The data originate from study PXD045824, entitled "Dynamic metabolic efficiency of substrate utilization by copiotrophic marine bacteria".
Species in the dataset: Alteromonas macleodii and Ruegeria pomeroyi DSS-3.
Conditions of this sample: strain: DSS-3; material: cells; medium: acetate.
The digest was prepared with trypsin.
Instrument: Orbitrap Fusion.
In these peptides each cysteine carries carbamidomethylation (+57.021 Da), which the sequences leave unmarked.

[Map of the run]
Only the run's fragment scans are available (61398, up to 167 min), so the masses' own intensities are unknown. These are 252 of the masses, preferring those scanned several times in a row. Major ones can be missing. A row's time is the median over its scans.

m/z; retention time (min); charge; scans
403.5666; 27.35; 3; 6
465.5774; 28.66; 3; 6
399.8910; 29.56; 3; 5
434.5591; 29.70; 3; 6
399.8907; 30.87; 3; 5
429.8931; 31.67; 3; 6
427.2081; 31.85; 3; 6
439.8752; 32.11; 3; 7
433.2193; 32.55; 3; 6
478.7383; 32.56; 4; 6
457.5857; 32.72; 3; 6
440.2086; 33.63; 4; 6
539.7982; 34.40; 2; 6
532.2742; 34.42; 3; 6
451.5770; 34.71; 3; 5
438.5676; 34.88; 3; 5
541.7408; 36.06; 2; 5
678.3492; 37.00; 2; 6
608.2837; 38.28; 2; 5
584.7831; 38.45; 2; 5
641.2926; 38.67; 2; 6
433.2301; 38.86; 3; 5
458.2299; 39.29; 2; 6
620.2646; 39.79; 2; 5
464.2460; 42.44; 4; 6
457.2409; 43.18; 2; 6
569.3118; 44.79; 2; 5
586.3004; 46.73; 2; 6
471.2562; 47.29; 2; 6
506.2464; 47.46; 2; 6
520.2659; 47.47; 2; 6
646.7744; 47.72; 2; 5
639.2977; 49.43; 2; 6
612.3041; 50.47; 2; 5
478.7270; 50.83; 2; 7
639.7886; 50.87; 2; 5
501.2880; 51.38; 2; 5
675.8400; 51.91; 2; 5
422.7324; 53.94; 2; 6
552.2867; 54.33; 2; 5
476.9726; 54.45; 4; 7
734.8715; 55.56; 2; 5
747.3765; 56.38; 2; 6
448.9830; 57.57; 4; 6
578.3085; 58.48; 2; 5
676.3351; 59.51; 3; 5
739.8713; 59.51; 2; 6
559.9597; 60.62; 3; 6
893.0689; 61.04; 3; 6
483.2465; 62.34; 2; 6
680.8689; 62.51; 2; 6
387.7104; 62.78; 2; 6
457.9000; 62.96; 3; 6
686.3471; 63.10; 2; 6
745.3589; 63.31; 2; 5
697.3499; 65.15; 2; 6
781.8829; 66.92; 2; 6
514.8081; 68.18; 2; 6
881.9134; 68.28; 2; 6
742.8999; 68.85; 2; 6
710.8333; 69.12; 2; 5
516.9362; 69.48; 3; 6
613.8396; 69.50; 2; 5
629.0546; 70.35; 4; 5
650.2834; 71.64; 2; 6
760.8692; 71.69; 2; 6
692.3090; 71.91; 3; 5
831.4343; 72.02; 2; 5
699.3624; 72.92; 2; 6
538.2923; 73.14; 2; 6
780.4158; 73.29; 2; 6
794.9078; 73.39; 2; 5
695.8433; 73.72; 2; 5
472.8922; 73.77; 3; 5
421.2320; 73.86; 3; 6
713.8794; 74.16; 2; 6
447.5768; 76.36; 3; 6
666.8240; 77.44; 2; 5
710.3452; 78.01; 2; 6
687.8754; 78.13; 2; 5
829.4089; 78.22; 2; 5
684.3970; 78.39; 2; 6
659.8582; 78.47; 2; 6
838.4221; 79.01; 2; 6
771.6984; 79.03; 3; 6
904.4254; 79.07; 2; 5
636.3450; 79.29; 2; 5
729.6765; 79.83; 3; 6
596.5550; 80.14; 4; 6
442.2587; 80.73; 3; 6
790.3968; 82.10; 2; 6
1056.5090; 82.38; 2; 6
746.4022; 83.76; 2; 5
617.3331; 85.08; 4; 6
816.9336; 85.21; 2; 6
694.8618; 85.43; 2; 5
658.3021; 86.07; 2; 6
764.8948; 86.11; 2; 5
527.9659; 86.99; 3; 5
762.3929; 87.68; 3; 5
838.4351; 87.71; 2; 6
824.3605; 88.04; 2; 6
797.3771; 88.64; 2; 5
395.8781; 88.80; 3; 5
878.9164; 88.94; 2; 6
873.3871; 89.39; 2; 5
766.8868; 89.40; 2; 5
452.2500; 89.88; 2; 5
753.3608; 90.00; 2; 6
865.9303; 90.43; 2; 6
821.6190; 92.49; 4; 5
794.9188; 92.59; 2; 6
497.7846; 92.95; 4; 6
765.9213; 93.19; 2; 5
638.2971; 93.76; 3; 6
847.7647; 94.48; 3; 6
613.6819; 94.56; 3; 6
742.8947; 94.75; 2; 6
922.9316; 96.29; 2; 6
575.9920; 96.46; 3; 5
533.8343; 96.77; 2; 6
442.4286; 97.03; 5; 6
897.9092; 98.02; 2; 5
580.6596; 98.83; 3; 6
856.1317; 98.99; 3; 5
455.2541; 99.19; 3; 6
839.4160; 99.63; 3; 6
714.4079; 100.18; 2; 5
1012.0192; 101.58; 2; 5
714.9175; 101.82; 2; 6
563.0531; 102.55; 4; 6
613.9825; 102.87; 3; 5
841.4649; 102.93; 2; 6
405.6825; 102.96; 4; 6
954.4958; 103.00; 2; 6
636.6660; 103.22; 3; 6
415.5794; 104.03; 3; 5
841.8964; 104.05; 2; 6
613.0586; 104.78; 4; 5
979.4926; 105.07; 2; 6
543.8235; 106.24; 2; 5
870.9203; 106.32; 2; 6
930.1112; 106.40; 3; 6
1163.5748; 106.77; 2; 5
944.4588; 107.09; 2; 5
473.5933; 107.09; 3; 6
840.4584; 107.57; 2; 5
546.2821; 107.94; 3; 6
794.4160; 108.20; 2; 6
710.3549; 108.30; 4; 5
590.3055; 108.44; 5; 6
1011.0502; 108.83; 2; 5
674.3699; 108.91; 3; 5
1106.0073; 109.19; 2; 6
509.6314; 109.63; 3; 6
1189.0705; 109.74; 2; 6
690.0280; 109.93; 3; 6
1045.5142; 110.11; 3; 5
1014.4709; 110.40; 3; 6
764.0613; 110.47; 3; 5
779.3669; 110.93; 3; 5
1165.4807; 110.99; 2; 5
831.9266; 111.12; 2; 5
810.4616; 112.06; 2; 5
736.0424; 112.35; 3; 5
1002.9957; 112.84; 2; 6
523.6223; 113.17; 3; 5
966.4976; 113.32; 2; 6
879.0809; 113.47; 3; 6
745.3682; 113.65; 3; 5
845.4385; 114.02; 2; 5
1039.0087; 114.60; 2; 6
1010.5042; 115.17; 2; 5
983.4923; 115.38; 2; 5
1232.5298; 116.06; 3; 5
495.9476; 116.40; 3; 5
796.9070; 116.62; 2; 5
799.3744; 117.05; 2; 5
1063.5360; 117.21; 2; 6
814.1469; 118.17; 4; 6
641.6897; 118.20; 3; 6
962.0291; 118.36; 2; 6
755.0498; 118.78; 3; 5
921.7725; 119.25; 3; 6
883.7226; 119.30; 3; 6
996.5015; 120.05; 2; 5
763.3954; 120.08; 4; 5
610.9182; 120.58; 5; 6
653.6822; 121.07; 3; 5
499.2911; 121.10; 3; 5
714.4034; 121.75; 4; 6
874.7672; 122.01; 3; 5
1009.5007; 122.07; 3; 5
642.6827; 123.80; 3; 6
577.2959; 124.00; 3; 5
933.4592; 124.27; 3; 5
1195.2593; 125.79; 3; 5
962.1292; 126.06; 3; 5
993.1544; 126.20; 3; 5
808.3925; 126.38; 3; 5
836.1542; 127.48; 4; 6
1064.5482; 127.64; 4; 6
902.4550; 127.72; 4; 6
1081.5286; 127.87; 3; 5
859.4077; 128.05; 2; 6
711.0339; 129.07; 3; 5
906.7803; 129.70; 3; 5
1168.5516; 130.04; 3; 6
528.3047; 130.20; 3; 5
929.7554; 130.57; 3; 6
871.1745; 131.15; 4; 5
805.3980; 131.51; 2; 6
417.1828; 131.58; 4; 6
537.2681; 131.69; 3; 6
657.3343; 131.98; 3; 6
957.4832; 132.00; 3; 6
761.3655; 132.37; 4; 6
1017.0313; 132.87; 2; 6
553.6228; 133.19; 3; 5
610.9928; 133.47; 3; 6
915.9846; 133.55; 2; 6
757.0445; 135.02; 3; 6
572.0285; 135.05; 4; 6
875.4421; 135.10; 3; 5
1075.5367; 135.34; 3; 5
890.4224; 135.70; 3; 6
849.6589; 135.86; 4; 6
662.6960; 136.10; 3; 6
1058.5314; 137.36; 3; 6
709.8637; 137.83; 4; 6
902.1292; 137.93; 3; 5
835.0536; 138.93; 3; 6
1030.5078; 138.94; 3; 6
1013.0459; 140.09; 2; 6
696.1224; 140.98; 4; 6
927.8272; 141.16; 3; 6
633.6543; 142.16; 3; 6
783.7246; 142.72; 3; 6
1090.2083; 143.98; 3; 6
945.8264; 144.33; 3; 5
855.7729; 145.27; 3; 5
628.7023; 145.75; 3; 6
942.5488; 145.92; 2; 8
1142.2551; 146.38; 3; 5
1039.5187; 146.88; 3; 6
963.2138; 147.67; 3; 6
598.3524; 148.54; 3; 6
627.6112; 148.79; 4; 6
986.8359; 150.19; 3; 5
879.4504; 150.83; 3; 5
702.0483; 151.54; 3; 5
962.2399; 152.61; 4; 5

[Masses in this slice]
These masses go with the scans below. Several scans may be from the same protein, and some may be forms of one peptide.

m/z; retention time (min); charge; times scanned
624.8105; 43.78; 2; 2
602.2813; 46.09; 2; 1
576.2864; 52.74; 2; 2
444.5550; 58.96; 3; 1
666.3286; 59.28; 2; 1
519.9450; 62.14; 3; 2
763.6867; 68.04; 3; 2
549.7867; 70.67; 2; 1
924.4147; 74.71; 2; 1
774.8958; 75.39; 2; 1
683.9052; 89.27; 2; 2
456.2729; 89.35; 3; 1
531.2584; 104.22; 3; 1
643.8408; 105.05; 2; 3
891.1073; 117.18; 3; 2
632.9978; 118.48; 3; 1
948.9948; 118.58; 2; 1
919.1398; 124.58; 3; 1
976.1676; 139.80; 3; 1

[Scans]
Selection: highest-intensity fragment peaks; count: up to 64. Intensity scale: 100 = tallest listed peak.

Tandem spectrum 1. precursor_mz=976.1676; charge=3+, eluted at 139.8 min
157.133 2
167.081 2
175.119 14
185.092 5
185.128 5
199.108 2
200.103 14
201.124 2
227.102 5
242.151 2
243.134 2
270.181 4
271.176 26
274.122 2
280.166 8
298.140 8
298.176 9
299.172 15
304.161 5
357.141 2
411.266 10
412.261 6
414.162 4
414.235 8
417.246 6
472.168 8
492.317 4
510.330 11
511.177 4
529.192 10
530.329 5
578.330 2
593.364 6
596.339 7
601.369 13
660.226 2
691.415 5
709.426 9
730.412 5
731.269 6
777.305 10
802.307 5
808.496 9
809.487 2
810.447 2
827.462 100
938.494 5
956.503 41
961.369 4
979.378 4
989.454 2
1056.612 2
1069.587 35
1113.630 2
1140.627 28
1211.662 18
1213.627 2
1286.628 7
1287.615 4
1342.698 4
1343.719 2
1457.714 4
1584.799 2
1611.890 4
Best candidate: AAGVPSILVTFGPSGDDMAALEPEALLER
Confidence: secure
Fragment ions: internal AL-CO = 157.13 | internal PS-H2O = 167.08 | y1 = 175.12 | internal PS = 185.09 | internal AL = 185.13 | internal EP-CO = 199.11 | b3 = 200.10 | internal SI = 201.12 | internal EP = 227.10 | internal LE = 243.13 | a4 = 271.18 | internal MAA = 274.12 | internal PSI-H2O = 280.17 | internal PEA = 298.14 | internal PSI = 298.18 | b4 = 299.17 | y2 = 304.16 | internal PSGD = 357.14 | y7++ = 414.24 | y3 = 417.25 | internal PSGDD = 472.17 | internal PSILV = 510.33 | y4 = 530.33 | b7-H2O = 578.33 | b7 = 596.34 | y5 = 601.37 | b8-H2O = 691.42 | b8 = 709.43 | y6 = 730.41 | b9 = 808.50 | y7 = 827.46 | y8-H2O = 938.49 | y8 = 956.50 | b11 = 1056.61 | y9 = 1069.59 | b12 = 1113.63 | y10 = 1140.63 | y11 = 1211.66 | y23-H2O++ = 1213.63 | y12 = 1342.70 | y13 = 1457.71 | b17 = 1584.80

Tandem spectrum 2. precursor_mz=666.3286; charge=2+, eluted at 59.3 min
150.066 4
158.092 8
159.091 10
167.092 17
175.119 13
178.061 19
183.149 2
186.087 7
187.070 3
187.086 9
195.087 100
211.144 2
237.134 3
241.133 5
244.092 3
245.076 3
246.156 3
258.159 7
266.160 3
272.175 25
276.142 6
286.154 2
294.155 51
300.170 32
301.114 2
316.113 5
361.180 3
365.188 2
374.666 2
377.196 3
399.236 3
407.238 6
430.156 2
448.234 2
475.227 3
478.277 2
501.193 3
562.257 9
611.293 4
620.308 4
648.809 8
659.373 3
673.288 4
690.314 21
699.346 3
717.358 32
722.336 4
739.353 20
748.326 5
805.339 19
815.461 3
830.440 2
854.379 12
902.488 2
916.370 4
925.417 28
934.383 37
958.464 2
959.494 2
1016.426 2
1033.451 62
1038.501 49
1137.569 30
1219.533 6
Best candidate: GHVLADQYAMAR
Confidence: secure
Fragment ions: y1-NH3 = 158.09 | a2 = 167.09 | y1 = 175.12 | internal AD = 187.07 | b2 = 195.09 | internal HV = 237.13 | internal DQ = 244.09 | y2 = 246.16 | a3 = 266.16 | b3-H2O = 276.14 | b3 = 294.16 | b7++ = 361.18 | y3 = 377.20 | b4 = 407.24 | y4 = 448.23 | b5 = 478.28 | y5 = 611.29 | y6 = 739.35 | y7 = 854.38 | y8 = 925.42 | y9 = 1038.50 | y10 = 1137.57
Another precursor seems to contribute: IWVEDQSNGER [z=2] - b2 = 300.17 | b3 = 399.24 | y4 = 475.23 | y5 = 562.26 | y6 = 690.31 | y7 = 805.34 | y8 = 934.38 | y9 = 1033.45 | y10 = 1219.53

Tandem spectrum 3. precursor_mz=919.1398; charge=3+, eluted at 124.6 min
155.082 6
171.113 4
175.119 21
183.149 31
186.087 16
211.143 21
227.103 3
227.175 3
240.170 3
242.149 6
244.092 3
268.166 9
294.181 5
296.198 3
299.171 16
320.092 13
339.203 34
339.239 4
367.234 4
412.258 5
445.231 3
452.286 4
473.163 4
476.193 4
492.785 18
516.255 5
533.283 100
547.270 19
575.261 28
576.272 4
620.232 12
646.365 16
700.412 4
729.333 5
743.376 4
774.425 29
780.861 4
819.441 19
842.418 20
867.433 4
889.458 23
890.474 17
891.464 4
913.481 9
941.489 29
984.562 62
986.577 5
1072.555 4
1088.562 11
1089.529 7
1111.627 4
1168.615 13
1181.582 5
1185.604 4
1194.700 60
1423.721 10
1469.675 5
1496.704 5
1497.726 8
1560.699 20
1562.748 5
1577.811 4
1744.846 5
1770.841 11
Best candidate: unidentified
Some peaks fit a peptide that may have been co-isolated: RDGM(+15.99)VPGIVFGGDNEPLPIQIPFNR [z=3] - y1 = 175.12 | b4 = 476.19 | y4 = 533.28 | b5 = 575.26 | y5 = 646.37 | b7 = 729.33 | y6 = 774.43 | b8 = 842.42 | b9 = 941.49 | y8 = 984.56 | b10 = 1088.56 | y10 = 1194.70 | b17 = 1770.84

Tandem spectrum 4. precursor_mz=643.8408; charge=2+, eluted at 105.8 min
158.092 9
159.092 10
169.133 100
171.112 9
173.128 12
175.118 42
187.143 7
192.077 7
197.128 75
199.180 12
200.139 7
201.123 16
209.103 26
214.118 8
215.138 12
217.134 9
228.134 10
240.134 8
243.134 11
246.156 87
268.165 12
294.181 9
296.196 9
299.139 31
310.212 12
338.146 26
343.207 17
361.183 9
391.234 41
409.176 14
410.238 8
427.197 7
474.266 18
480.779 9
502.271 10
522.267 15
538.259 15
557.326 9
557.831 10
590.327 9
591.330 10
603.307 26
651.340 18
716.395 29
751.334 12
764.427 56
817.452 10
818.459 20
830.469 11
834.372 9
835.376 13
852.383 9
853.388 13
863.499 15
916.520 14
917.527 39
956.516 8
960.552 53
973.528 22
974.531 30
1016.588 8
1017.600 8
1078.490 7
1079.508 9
Best candidate: YYPVLLEAYR
Confidence: secure
Fragment ions: y1-NH3 = 158.09 | y1 = 175.12 | a2 = 299.14 | internal PVL = 310.21 | y8++ = 480.78 | y4 = 538.26 | y5 = 651.34 | y6 = 764.43 | y7 = 863.50 | y8 = 960.55

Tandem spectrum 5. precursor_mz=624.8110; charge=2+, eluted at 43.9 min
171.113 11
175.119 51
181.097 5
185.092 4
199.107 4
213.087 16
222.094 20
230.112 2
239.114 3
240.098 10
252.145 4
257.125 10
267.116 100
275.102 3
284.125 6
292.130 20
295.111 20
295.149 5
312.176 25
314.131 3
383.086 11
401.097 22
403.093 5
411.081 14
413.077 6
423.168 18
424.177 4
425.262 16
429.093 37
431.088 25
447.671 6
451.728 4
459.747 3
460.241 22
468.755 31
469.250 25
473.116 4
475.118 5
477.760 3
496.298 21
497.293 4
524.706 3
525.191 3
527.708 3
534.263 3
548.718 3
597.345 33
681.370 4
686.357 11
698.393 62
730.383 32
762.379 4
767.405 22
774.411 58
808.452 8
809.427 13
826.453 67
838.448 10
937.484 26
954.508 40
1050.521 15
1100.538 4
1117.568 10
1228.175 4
Best candidate: MYQQTTALHR
Confidence: secure
Fragment ions: y1 = 175.12 | internal QT = 230.11 | internal QQ = 257.13 | a2 = 267.12 | internal YQ = 292.13 | b2 = 295.11 | y2-NH3 = 295.15 | y2 = 312.18 | b3 = 423.17 | y3 = 425.26 | y8-H2O++ = 468.76 | y8-NH3++ = 469.25 | y8++ = 477.76 | y4 = 496.30 | y5 = 597.35 | y6-NH3 = 681.37 | y6 = 698.39 | y7-NH3 = 809.43 | y7 = 826.45 | y8-NH3 = 937.48 | y8 = 954.51 | y9-NH3 = 1100.54 | y9 = 1117.57

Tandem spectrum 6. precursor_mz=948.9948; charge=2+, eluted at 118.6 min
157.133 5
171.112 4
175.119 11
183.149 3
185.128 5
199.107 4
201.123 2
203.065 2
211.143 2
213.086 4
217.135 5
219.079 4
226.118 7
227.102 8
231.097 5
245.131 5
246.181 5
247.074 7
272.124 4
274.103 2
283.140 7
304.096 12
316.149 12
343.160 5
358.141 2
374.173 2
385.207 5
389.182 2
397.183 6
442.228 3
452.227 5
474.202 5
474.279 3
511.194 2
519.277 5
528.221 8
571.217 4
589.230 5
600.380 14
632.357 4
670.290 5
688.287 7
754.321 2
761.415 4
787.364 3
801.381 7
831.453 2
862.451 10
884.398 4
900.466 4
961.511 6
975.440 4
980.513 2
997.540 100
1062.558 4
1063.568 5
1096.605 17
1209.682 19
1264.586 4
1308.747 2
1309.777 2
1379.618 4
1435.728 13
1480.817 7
Best candidate: DMGLGDVLVPGQDAGIALR
Confidence: secure
Fragment ions: internal IA-CO = 157.13 | internal GL = 171.11 | y1 = 175.12 | internal IA = 185.13 | a2 = 219.08 | b2 = 247.07 | internal GDV = 272.12 | internal PGQ = 283.14 | b3 = 304.10 | internal GLGD = 343.16 | internal LGDV = 385.21 | y9-NH3++ = 442.23 | b5 = 474.20 | b6-H2O = 571.22 | b6 = 589.23 | y6 = 600.38 | b7-H2O = 670.29 | b7 = 688.29 | b8 = 801.38 | b9 = 900.47 | y10-NH3 = 980.51 | y10 = 997.54 | y11 = 1096.61 | y12 = 1209.68 | y13 = 1308.75 | y15 = 1480.82

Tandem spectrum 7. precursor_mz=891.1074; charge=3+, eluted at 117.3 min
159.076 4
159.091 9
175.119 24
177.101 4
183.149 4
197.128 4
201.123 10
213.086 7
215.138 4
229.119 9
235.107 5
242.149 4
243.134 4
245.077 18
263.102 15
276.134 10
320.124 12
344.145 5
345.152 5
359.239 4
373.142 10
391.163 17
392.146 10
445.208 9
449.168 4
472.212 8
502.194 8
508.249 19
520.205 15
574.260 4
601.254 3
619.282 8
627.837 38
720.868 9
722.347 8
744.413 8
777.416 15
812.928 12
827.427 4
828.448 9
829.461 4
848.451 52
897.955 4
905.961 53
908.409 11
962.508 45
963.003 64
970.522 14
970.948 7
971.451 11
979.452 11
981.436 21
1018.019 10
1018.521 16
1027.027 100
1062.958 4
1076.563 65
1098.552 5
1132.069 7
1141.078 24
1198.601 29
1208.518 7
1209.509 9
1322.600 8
Best candidate: AGFDEVEIDAALADRQPEAQWLAR
Confidence: secure
Fragment ions: immonium W = 159.09 | y1 = 175.12 | internal EV-CO = 201.12 | internal EI-CO = 215.14 | internal EV = 229.12 | internal FD-CO = 235.11 | internal EI = 243.13 | internal DE = 245.08 | internal FD = 263.10 | b3 = 276.13 | internal GFD = 320.12 | internal DEV = 344.15 | y3 = 359.24 | b4 = 391.16 | internal FDE = 392.15 | internal GFDE = 449.17 | b5-H2O = 502.19 | b5 = 520.21 | b6-H2O = 601.25 | b6 = 619.28 | y10++ = 627.84 | y12++ = 720.87 | y6 = 744.41 | y13++ = 777.42 | y14++ = 812.93 | y15++ = 848.45 | y16++ = 905.96 | y17++ = 962.51 | y17++ isotope = 963.00 | y8 = 970.52 | y18-H2O++ = 1018.02 | y18-NH3++ = 1018.52 | y18++ = 1027.03 | y19++ = 1076.56 | y9 = 1098.55 | y20-H2O++ = 1132.07 | y20++ = 1141.08 | y21++ = 1198.60

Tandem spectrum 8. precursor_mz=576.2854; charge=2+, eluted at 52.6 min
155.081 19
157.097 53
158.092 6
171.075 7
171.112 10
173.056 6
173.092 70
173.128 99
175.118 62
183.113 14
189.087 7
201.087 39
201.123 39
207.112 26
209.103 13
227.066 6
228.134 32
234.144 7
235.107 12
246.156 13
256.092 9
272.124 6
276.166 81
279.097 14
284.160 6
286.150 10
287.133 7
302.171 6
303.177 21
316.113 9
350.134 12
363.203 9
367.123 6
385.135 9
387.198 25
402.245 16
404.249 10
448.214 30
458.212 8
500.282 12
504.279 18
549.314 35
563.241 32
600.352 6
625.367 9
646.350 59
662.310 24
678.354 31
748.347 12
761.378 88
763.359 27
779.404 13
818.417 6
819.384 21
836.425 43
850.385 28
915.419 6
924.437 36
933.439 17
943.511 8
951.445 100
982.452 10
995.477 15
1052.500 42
Best candidate: VGAYDAATVER
Confidence: secure
Fragment ions: b2 = 157.10 | y1-NH3 = 158.09 | y1 = 175.12 | b3 = 228.13 | y2-H2O = 286.15 | y2-NH3 = 287.13 | internal AYD = 350.13 | y4 = 504.28 | y6 = 646.35 | y7 = 761.38 | y8 = 924.44 | y9 = 995.48 | y10 = 1052.50

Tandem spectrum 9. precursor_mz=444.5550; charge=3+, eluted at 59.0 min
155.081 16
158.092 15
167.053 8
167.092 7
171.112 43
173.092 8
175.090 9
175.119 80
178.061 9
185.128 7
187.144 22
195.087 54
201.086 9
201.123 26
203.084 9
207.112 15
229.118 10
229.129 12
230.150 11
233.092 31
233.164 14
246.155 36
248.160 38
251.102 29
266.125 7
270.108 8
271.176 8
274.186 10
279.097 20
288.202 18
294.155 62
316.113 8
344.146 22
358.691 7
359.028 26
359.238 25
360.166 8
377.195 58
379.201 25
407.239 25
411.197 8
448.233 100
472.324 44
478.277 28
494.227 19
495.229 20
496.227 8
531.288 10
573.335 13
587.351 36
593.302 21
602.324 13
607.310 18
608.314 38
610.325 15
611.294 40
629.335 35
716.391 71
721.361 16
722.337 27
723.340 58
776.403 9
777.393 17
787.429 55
Same neutral mass as scan 2, in a different charge state and at about the same time. Recurring here: that scan's b3, b4, b5, y1, y2, y3, y4 and y5.
Best candidate: GHVLADQYAMAR
Confidence: secure
Fragment ions: y1-NH3 = 158.09 | a2 = 167.09 | y1 = 175.12 | b2 = 195.09 | y2-NH3 = 229.13 | y2 = 246.16 | b3 = 294.16 | y3-NH3 = 360.17 | y3 = 377.20 | b4 = 407.24 | y4 = 448.23 | b5 = 478.28 | b6 = 593.30 | y5 = 611.29 | b7 = 721.36
Another precursor seems to contribute: VAEDIALR [z=2] - b2 = 171.11 | y2 = 288.20 | y3 = 359.24 | y4 = 472.32 | y5 = 587.35 | y6 = 716.39 | y7 = 787.43

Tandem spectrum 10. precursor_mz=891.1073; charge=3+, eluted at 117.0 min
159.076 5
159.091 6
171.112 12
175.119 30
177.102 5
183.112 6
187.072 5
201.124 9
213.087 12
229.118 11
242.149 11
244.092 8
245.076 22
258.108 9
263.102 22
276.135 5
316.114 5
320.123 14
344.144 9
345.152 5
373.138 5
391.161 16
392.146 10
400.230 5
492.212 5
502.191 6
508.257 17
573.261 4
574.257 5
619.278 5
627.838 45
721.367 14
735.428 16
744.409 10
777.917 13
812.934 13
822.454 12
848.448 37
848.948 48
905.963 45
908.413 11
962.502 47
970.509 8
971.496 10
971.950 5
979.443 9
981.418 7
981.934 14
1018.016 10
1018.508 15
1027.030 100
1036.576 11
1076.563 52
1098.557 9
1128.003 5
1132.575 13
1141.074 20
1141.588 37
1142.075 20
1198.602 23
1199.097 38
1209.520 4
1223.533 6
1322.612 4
The same precursor as scan 7 and at about the same time. Shared peaks include that scan's y14++, y15++, y16++, y17++, y18++, y19++, y20++ and y21++.
Best candidate: AGFDEVEIDAALADRQPEAQWLAR
Confidence: secure
Fragment ions: internal DA-CO = 159.08 | immonium W = 159.09 | y1 = 175.12 | internal DA = 187.07 | internal EV-CO = 201.12 | internal EV = 229.12 | internal DE = 245.08 | internal DAA = 258.11 | internal FD = 263.10 | b3 = 276.14 | internal GFD = 320.12 | internal DEV = 344.14 | b4 = 391.16 | internal FDE = 392.15 | b5-H2O = 502.19 | b6 = 619.28 | y10++ = 627.84 | y6 = 744.41 | y14++ = 812.93 | y15++ = 848.45 | y15++ isotope = 848.95 | y16++ = 905.96 | y17++ = 962.50 | y8 = 970.51 | y18-H2O++ = 1018.02 | y18-NH3++ = 1018.51 | y18++ = 1027.03 | y19++ = 1076.56 | y9 = 1098.56 | y20-NH3++ = 1132.58 | y20++ = 1141.07 | y21++ = 1198.60 | y21++ isotope = 1199.10

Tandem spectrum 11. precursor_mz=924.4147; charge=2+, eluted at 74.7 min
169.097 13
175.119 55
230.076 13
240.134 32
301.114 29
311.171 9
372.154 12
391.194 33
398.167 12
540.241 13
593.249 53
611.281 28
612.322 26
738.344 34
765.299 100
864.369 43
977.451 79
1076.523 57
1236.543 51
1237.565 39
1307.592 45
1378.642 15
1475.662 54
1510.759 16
Best candidate: AAGGDPAACVLVGDSDTDR isolated at M+1
Confidence: secure
Fragment ions: internal PA = 169.10 | y1 = 175.12 | internal GGD = 230.08 | internal PAA = 240.13 | internal AGGD = 301.11 | b5 = 372.15 | y3 = 391.19 | b7 = 540.24 | y5 = 593.25 | b8 = 611.28 | y14++ = 738.34 | y7 = 765.30 | y8 = 864.37 | y9 = 977.45 | y10 = 1076.52 | y11 = 1236.54 | y12 = 1307.59 | y13 = 1378.64 | y14 = 1475.66

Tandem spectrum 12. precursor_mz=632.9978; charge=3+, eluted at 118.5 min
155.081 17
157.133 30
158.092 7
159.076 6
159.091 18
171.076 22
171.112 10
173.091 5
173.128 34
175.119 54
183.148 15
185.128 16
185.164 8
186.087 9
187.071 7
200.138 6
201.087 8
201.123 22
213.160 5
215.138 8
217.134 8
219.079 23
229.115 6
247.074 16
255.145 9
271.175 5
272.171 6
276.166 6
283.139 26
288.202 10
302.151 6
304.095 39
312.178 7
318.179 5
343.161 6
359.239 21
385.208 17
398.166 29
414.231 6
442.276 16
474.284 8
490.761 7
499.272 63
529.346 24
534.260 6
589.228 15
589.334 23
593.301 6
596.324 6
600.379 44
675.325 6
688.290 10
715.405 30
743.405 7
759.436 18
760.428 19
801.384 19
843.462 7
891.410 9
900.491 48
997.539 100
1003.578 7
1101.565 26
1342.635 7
The same neutral mass as scan 6, at another charge and at about the same time. Shared peaks include that scan's b2, b3, b6, b7, b8, y1, y6 and y10.
Best candidate: DMGLGDVLVPGQDAGIALR
Confidence: secure
Fragment ions: internal PG = 155.08 | internal IA-CO = 157.13 | y1-NH3 = 158.09 | internal DA-CO = 159.08 | internal GL = 171.11 | y1 = 175.12 | internal IA = 185.13 | internal VL-CO = 185.16 | internal GQ = 186.09 | internal DA = 187.07 | internal VL = 213.16 | a2 = 219.08 | b2 = 247.07 | y2-NH3 = 271.18 | internal PGQ = 283.14 | y2 = 288.20 | internal MGL = 302.15 | b3 = 304.10 | internal GLGD = 343.16 | y3 = 359.24 | internal LGDV = 385.21 | internal PGQD = 398.17 | y10-NH3++ = 490.76 | y10++ = 499.27 | y5 = 529.35 | b6 = 589.23 | y6 = 600.38 | b7 = 688.29 | y7 = 715.41 | b8 = 801.38 | y8 = 843.46 | y9 = 900.49 | y10 = 997.54

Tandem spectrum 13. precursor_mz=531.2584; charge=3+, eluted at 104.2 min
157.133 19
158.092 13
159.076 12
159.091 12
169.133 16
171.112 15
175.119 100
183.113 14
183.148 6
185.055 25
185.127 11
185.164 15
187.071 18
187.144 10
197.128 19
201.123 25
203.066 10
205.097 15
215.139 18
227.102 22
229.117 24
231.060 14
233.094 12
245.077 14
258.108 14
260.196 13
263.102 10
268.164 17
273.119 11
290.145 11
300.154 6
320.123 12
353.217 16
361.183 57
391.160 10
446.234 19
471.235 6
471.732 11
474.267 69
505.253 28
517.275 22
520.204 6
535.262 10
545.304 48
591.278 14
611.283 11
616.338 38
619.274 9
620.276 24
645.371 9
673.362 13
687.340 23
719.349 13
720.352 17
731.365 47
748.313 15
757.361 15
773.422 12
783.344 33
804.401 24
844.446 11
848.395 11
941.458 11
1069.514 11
Compared with scan 10, the neutral mass is about 1079.55 Da lighter. The peaks in common include scan 10's b4, b6 and y1.
Best candidate: AGFDEVEIDAALADR
Confidence: secure
Fragment ions: y1-NH3 = 158.09 | y1 = 175.12 | internal DAA = 258.11 | y2-NH3 = 273.12 | y2 = 290.15 | internal IDA = 300.15 | internal GFD = 320.12 | y3 = 361.18 | b4 = 391.16 | y4 = 474.27 | b5 = 520.20 | y5 = 545.30 | a6 = 591.28 | y6 = 616.34 | b6 = 619.27 | y7 = 731.37 | b7 = 748.31 | y8 = 844.45
Another precursor seems to contribute: DDLFGHAAEVGAHMQEQLR [z=4] - b2 = 231.06 | y5 = 673.36 | y6 = 804.40 | y7 = 941.46 | y9 = 1069.51

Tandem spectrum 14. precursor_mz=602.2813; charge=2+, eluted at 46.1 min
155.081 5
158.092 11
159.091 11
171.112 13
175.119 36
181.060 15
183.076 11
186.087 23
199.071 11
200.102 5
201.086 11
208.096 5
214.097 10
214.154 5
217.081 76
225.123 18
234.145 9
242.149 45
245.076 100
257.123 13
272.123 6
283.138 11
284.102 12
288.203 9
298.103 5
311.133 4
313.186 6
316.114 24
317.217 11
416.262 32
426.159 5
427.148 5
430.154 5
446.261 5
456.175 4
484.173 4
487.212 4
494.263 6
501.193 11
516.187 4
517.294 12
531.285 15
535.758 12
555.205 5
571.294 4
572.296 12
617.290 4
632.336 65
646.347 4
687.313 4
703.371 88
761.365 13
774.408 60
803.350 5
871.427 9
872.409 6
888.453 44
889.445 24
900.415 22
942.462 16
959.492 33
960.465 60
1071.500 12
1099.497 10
Best candidate: DEANAATDQIR
Confidence: secure
Fragment ions: y1-NH3 = 158.09 | y1 = 175.12 | internal EA-H2O = 183.08 | internal AN = 186.09 | internal EA = 201.09 | a2 = 217.08 | b2 = 245.08 | internal ANA = 257.12 | y2 = 288.20 | b3-H2O = 298.10 | b3 = 316.11 | y3 = 416.26 | b4 = 430.15 | b5-NH3 = 484.17 | b5 = 501.19 | y4 = 531.29 | y10-H2O++ = 535.76 | b6-NH3 = 555.21 | y5 = 632.34 | y6 = 703.37 | y7 = 774.41 | y8-NH3 = 871.43 | y8 = 888.45 | y9-NH3 = 942.46 | y9 = 959.49 | y10-NH3 = 1071.50
Another precursor seems to contribute: IQAQDEAEAVK [z=2] - b2 = 242.15 | b3 = 313.19 | y3 = 317.22 | y4 = 446.26 | y5 = 517.29 | y7 = 761.37 | y9 = 960.47

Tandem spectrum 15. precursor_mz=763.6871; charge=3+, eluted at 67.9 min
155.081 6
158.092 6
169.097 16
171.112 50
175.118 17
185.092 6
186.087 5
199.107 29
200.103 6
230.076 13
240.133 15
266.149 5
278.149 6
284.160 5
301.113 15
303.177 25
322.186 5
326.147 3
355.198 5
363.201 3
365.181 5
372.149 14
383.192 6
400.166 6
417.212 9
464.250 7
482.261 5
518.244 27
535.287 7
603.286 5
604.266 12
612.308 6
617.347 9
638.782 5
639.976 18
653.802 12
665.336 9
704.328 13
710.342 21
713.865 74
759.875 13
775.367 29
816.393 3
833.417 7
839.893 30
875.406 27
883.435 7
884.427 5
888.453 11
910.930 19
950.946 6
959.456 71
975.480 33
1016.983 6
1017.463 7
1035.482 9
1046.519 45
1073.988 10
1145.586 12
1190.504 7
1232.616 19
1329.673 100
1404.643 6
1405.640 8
Best candidate: AAGGDPAACVLVGDSDTDRNTAR
Confidence: secure
Fragment ions: y1-NH3 = 158.09 | y1 = 175.12 | internal AGG = 186.09 | b3 = 200.10 | internal GGD = 230.08 | internal PAA = 240.13 | internal AGGD = 301.11 | b5 = 372.15 | internal PAAC = 400.17 | y7++ = 417.21 | y9++ = 518.24 | y11++ = 604.27 | y5 = 617.35 | y12++ = 653.80 | y13++ = 710.34 | y14++ = 759.88 | y7-NH3 = 816.39 | y7 = 833.42 | y15++ = 839.89 | y16++ = 875.41 | y17++ = 910.93 | y18-NH3++ = 950.95 | y18++ = 959.46 | y9-H2O = 1017.46 | y9 = 1035.48 | y21++ = 1073.99 | y11-NH3 = 1190.50
Another precursor seems to contribute: TPPSVASIATQGDGAR [z=2] - b2 = 199.11 | y3 = 303.18 | b4 = 383.19 | b5 = 482.26 | y6 = 603.29 | y7 = 704.33 | y8 = 775.37 | y9 = 888.45 | y10 = 975.48 | y11 = 1046.52 | y12 = 1145.59 | y13 = 1232.62 | y14 = 1329.67

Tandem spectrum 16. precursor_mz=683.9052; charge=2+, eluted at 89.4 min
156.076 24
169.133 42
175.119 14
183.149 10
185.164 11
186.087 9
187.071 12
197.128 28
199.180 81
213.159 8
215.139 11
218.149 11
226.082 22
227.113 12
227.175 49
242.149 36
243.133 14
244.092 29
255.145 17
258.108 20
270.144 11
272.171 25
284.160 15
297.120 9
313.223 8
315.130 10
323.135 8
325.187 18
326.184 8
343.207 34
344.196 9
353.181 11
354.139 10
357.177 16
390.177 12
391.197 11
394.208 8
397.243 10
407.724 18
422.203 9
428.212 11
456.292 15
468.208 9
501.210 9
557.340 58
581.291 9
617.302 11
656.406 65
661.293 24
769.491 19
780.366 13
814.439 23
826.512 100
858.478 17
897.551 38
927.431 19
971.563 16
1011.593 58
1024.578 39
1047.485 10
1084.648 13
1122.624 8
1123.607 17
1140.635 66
Best candidate: ILENAGLVTIAPR
Confidence: secure
Fragment ions: y1 = 175.12 | internal LV-CO = 185.16 | internal NA = 186.09 | internal TI-H2O = 197.13 | a2 = 199.18 | internal LV = 213.16 | internal TI = 215.14 | internal EN-H2O = 226.08 | b2 = 227.18 | internal AGL = 242.15 | internal LE = 243.13 | internal EN = 244.09 | y2-NH3 = 255.15 | y2 = 272.17 | internal ENA-H2O = 297.12 | internal ENA = 315.13 | y3-NH3 = 326.18 | y3 = 343.21 | internal LEN = 357.18 | internal LENA = 428.21 | y4 = 456.29 | y5 = 557.34 | b6-NH3 = 581.29 | y6 = 656.41 | y7 = 769.49 | y8 = 826.51 | y9 = 897.55 | y10 = 1011.59 | y11-H2O = 1122.62 | y11-NH3 = 1123.61 | y11 = 1140.64

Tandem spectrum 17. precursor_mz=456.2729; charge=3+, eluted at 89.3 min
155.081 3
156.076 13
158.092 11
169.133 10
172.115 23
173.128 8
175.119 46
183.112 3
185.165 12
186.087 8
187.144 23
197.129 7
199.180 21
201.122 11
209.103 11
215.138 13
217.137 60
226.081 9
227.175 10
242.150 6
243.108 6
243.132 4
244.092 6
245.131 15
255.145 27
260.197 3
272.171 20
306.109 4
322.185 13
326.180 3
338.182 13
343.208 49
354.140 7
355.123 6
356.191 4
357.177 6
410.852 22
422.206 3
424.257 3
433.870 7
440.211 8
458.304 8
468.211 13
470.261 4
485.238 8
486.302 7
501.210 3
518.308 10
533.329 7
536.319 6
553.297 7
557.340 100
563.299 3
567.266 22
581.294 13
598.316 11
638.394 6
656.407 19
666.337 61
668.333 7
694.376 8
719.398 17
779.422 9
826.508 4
Same neutral mass as scan 16, at another charge and at about the same time. Shared peaks include that scan's b2, y1, y2, y3, y5, y6 and y8.
Best candidate: ILENAGLVTIAPR
Confidence: secure
Fragment ions: y1-NH3 = 158.09 | y1 = 175.12 | a2 = 199.18 | b2 = 227.18 | internal AGL = 242.15 | internal NAG = 243.11 | y2-NH3 = 255.15 | y2 = 272.17 | y3-NH3 = 326.18 | y3 = 343.21 | internal NAGL = 356.19 | internal LEN = 357.18 | b4 = 470.26 | y5 = 557.34 | b6-NH3 = 581.29 | b6 = 598.32 | y6-H2O = 638.39 | y6 = 656.41 | b7-NH3 = 694.38 | y8 = 826.51

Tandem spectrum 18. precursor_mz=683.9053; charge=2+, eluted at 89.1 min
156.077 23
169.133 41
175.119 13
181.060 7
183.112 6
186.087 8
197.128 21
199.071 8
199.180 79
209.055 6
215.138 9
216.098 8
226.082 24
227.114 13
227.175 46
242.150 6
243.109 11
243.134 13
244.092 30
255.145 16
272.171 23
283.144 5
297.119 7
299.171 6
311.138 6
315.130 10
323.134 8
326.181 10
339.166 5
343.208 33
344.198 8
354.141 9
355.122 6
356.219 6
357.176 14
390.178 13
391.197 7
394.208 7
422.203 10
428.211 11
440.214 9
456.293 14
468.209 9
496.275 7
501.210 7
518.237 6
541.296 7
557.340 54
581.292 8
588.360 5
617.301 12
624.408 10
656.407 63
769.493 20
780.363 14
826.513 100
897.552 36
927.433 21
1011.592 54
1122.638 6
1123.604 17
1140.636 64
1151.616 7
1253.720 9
The same precursor as scan 16 and at about the same time. Shared peaks include scan 16's y4, y5, y6, y7, y8, y9, y10 and y11.
Best candidate: ILENAGLVTIAPR
Confidence: secure
Fragment ions: y1 = 175.12 | internal NA = 186.09 | internal TI-H2O = 197.13 | a2 = 199.18 | internal TI = 215.14 | internal EN-CO = 216.10 | internal EN-H2O = 226.08 | b2 = 227.18 | internal AGL = 242.15 | internal NAG = 243.11 | internal LE = 243.13 | internal EN = 244.09 | y2-NH3 = 255.15 | y2 = 272.17 | internal ENA-H2O = 297.12 | internal ENA = 315.13 | y3-NH3 = 326.18 | internal LEN-H2O = 339.17 | y3 = 343.21 | b3 = 356.22 | internal LEN = 357.18 | internal LENA = 428.21 | y4 = 456.29 | b5 = 541.30 | y5 = 557.34 | b6-NH3 = 581.29 | y6 = 656.41 | y7 = 769.49 | y8 = 826.51 | y9 = 897.55 | y10 = 1011.59 | y11-NH3 = 1123.60 | y11 = 1140.64 | y12 = 1253.72

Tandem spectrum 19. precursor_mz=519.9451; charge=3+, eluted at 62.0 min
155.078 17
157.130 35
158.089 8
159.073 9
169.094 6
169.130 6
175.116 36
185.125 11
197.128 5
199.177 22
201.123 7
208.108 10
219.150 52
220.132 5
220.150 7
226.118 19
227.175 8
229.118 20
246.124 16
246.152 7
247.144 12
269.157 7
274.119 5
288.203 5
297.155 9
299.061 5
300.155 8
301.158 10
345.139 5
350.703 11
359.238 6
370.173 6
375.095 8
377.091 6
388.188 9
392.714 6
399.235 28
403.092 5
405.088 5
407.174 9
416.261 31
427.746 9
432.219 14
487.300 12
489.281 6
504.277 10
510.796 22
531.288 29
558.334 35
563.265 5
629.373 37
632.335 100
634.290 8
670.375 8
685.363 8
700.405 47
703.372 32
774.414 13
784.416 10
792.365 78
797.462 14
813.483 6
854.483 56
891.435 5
Compared with scan 14, the neutral mass is about 354.27 Da heavier. Shared peaks include that scan's y1, y2, y3, y4, y5, y6 and y7. Moved by the same mass: scan 14's b3 to 670.38 (b6 here), b4 to 784.42 (b7 here).
Best candidate: LLKDEANAATDQIR
Confidence: secure
Fragment ions: y1-NH3 = 158.09 | b3-H2O++ = 169.13 | y1 = 175.12 | a2 = 199.18 | b2 = 227.18 | y2 = 288.20 | internal TDQ = 345.14 | b7++ = 392.71 | y3-NH3 = 399.24 | y3 = 416.26 | y4 = 531.29 | y5 = 632.34 | b6 = 670.38 | y6-H2O = 685.36 | y6 = 703.37 | y7 = 774.41 | b7 = 784.42
Another precursor seems to contribute: FVCLSGAER [z=2] - b2 = 247.14 | b3 = 407.17 | y4 = 432.22 | y7 = 792.37 | y8 = 891.44

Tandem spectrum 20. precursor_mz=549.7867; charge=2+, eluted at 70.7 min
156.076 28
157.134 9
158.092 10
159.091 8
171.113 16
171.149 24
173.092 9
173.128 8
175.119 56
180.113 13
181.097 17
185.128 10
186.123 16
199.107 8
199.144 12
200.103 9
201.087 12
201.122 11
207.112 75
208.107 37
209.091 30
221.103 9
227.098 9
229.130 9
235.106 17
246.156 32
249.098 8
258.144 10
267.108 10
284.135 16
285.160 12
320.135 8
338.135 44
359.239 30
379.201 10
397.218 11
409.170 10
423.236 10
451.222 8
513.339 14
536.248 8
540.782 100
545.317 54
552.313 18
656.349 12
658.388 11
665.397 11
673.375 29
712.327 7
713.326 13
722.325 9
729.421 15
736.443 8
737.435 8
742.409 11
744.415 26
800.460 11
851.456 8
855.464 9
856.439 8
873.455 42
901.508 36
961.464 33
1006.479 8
Against scan 7, this peptide measures about 1572.74 Da lighter. Recurring here: scan 7's y1, y3 and y6.
Best candidate: QPEAQWLAR
Confidence: secure
Fragment ions: internal LA-CO = 157.13 | y1-NH3 = 158.09 | immonium W = 159.09 | internal EA-CO = 173.09 | y1 = 175.12 | internal LA = 185.13 | internal AQ = 200.10 | internal EA = 201.09 | b2-H2O = 208.11 | b2-NH3 = 209.09 | y2-NH3 = 229.13 | y2 = 246.16 | b3-NH3 = 338.14 | y3 = 359.24 | b4-NH3 = 409.17 | b5-H2O = 536.25 | precursor-H2O++ = 540.78 | y4 = 545.32 | y5-NH3 = 656.35 | y5 = 673.38 | b6-H2O = 722.33 | y6 = 744.42 | y7 = 873.46

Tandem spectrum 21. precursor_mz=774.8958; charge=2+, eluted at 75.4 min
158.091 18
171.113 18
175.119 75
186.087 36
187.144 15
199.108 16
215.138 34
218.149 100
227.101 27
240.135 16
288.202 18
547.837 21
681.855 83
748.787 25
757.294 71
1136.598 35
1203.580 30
Best candidate: unidentified

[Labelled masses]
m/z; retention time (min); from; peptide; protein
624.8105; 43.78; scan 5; MYQQTTALHR; Transcriptional regulator, GntR family (Q5LQE7)
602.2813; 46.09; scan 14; DEANAATDQIR; Transcriptional regulator, GntR family (Q5LQE7)
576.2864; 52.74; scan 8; VGAYDAATVER; gph-2
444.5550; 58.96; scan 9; GHVLADQYAMAR; Oxidoreductase probably involved in sulfite reduction (Q5LQ60)
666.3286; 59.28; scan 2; GHVLADQYAMAR; Oxidoreductase probably involved in sulfite reduction (Q5LQ60)
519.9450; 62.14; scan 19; LLKDEANAATDQIR; Transcriptional regulator, GntR family (Q5LQE7)
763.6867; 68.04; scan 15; AAGGDPAACVLVGDSDTDRNTAR; gph-2
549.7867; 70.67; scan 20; QPEAQWLAR; Oxidoreductase probably involved in sulfite reduction (Q5LQ60)
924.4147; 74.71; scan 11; AAGGDPAACVLVGDSDTDR isolated at M+1; gph-2
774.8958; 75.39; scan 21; unknown; -
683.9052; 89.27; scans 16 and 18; ILENAGLVTIAPR; Transcriptional regulator, GntR family (Q5LQE7)
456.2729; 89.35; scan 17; ILENAGLVTIAPR; Transcriptional regulator, GntR family (Q5LQE7)
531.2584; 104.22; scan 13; AGFDEVEIDAALADR; Oxidoreductase probably involved in sulfite reduction (Q5LQ60)
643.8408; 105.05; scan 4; YYPVLLEAYR; gph-2
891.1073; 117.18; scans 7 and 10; AGFDEVEIDAALADRQPEAQWLAR; Oxidoreductase probably involved in sulfite reduction (Q5LQ60)
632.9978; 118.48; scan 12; DMGLGDVLVPGQDAGIALR; gph-2
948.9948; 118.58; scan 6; DMGLGDVLVPGQDAGIALR; gph-2
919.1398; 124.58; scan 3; unknown; -
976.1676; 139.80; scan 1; AAGVPSILVTFGPSGDDMAALEPEALLER; gph-2

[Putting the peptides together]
- Scans 1, 4, 6, 8, 11, 12 and 15: 6 peptides of phosphoglycolate phosphatase (gph-2, Q5LPQ2). These scans cover residues 29-47, 60-80 and 156-207 of its 220 residues.
- Scans 2, 7, 9, 10, 13 and 20: 4 peptides of Oxidoreductase probably involved in sulfite reduction (SPO2636, Q5LQ60). These scans cover residues 85-96 and 98-121 of its 135 residues.
- Scans 5, 14, 16, 17, 18 and 19: 4 peptides of Transcriptional regulator, GntR family (SPO2543, Q5LQE7). These scans cover residues 1-10, 74-86 and 236-249 of its 249 residues.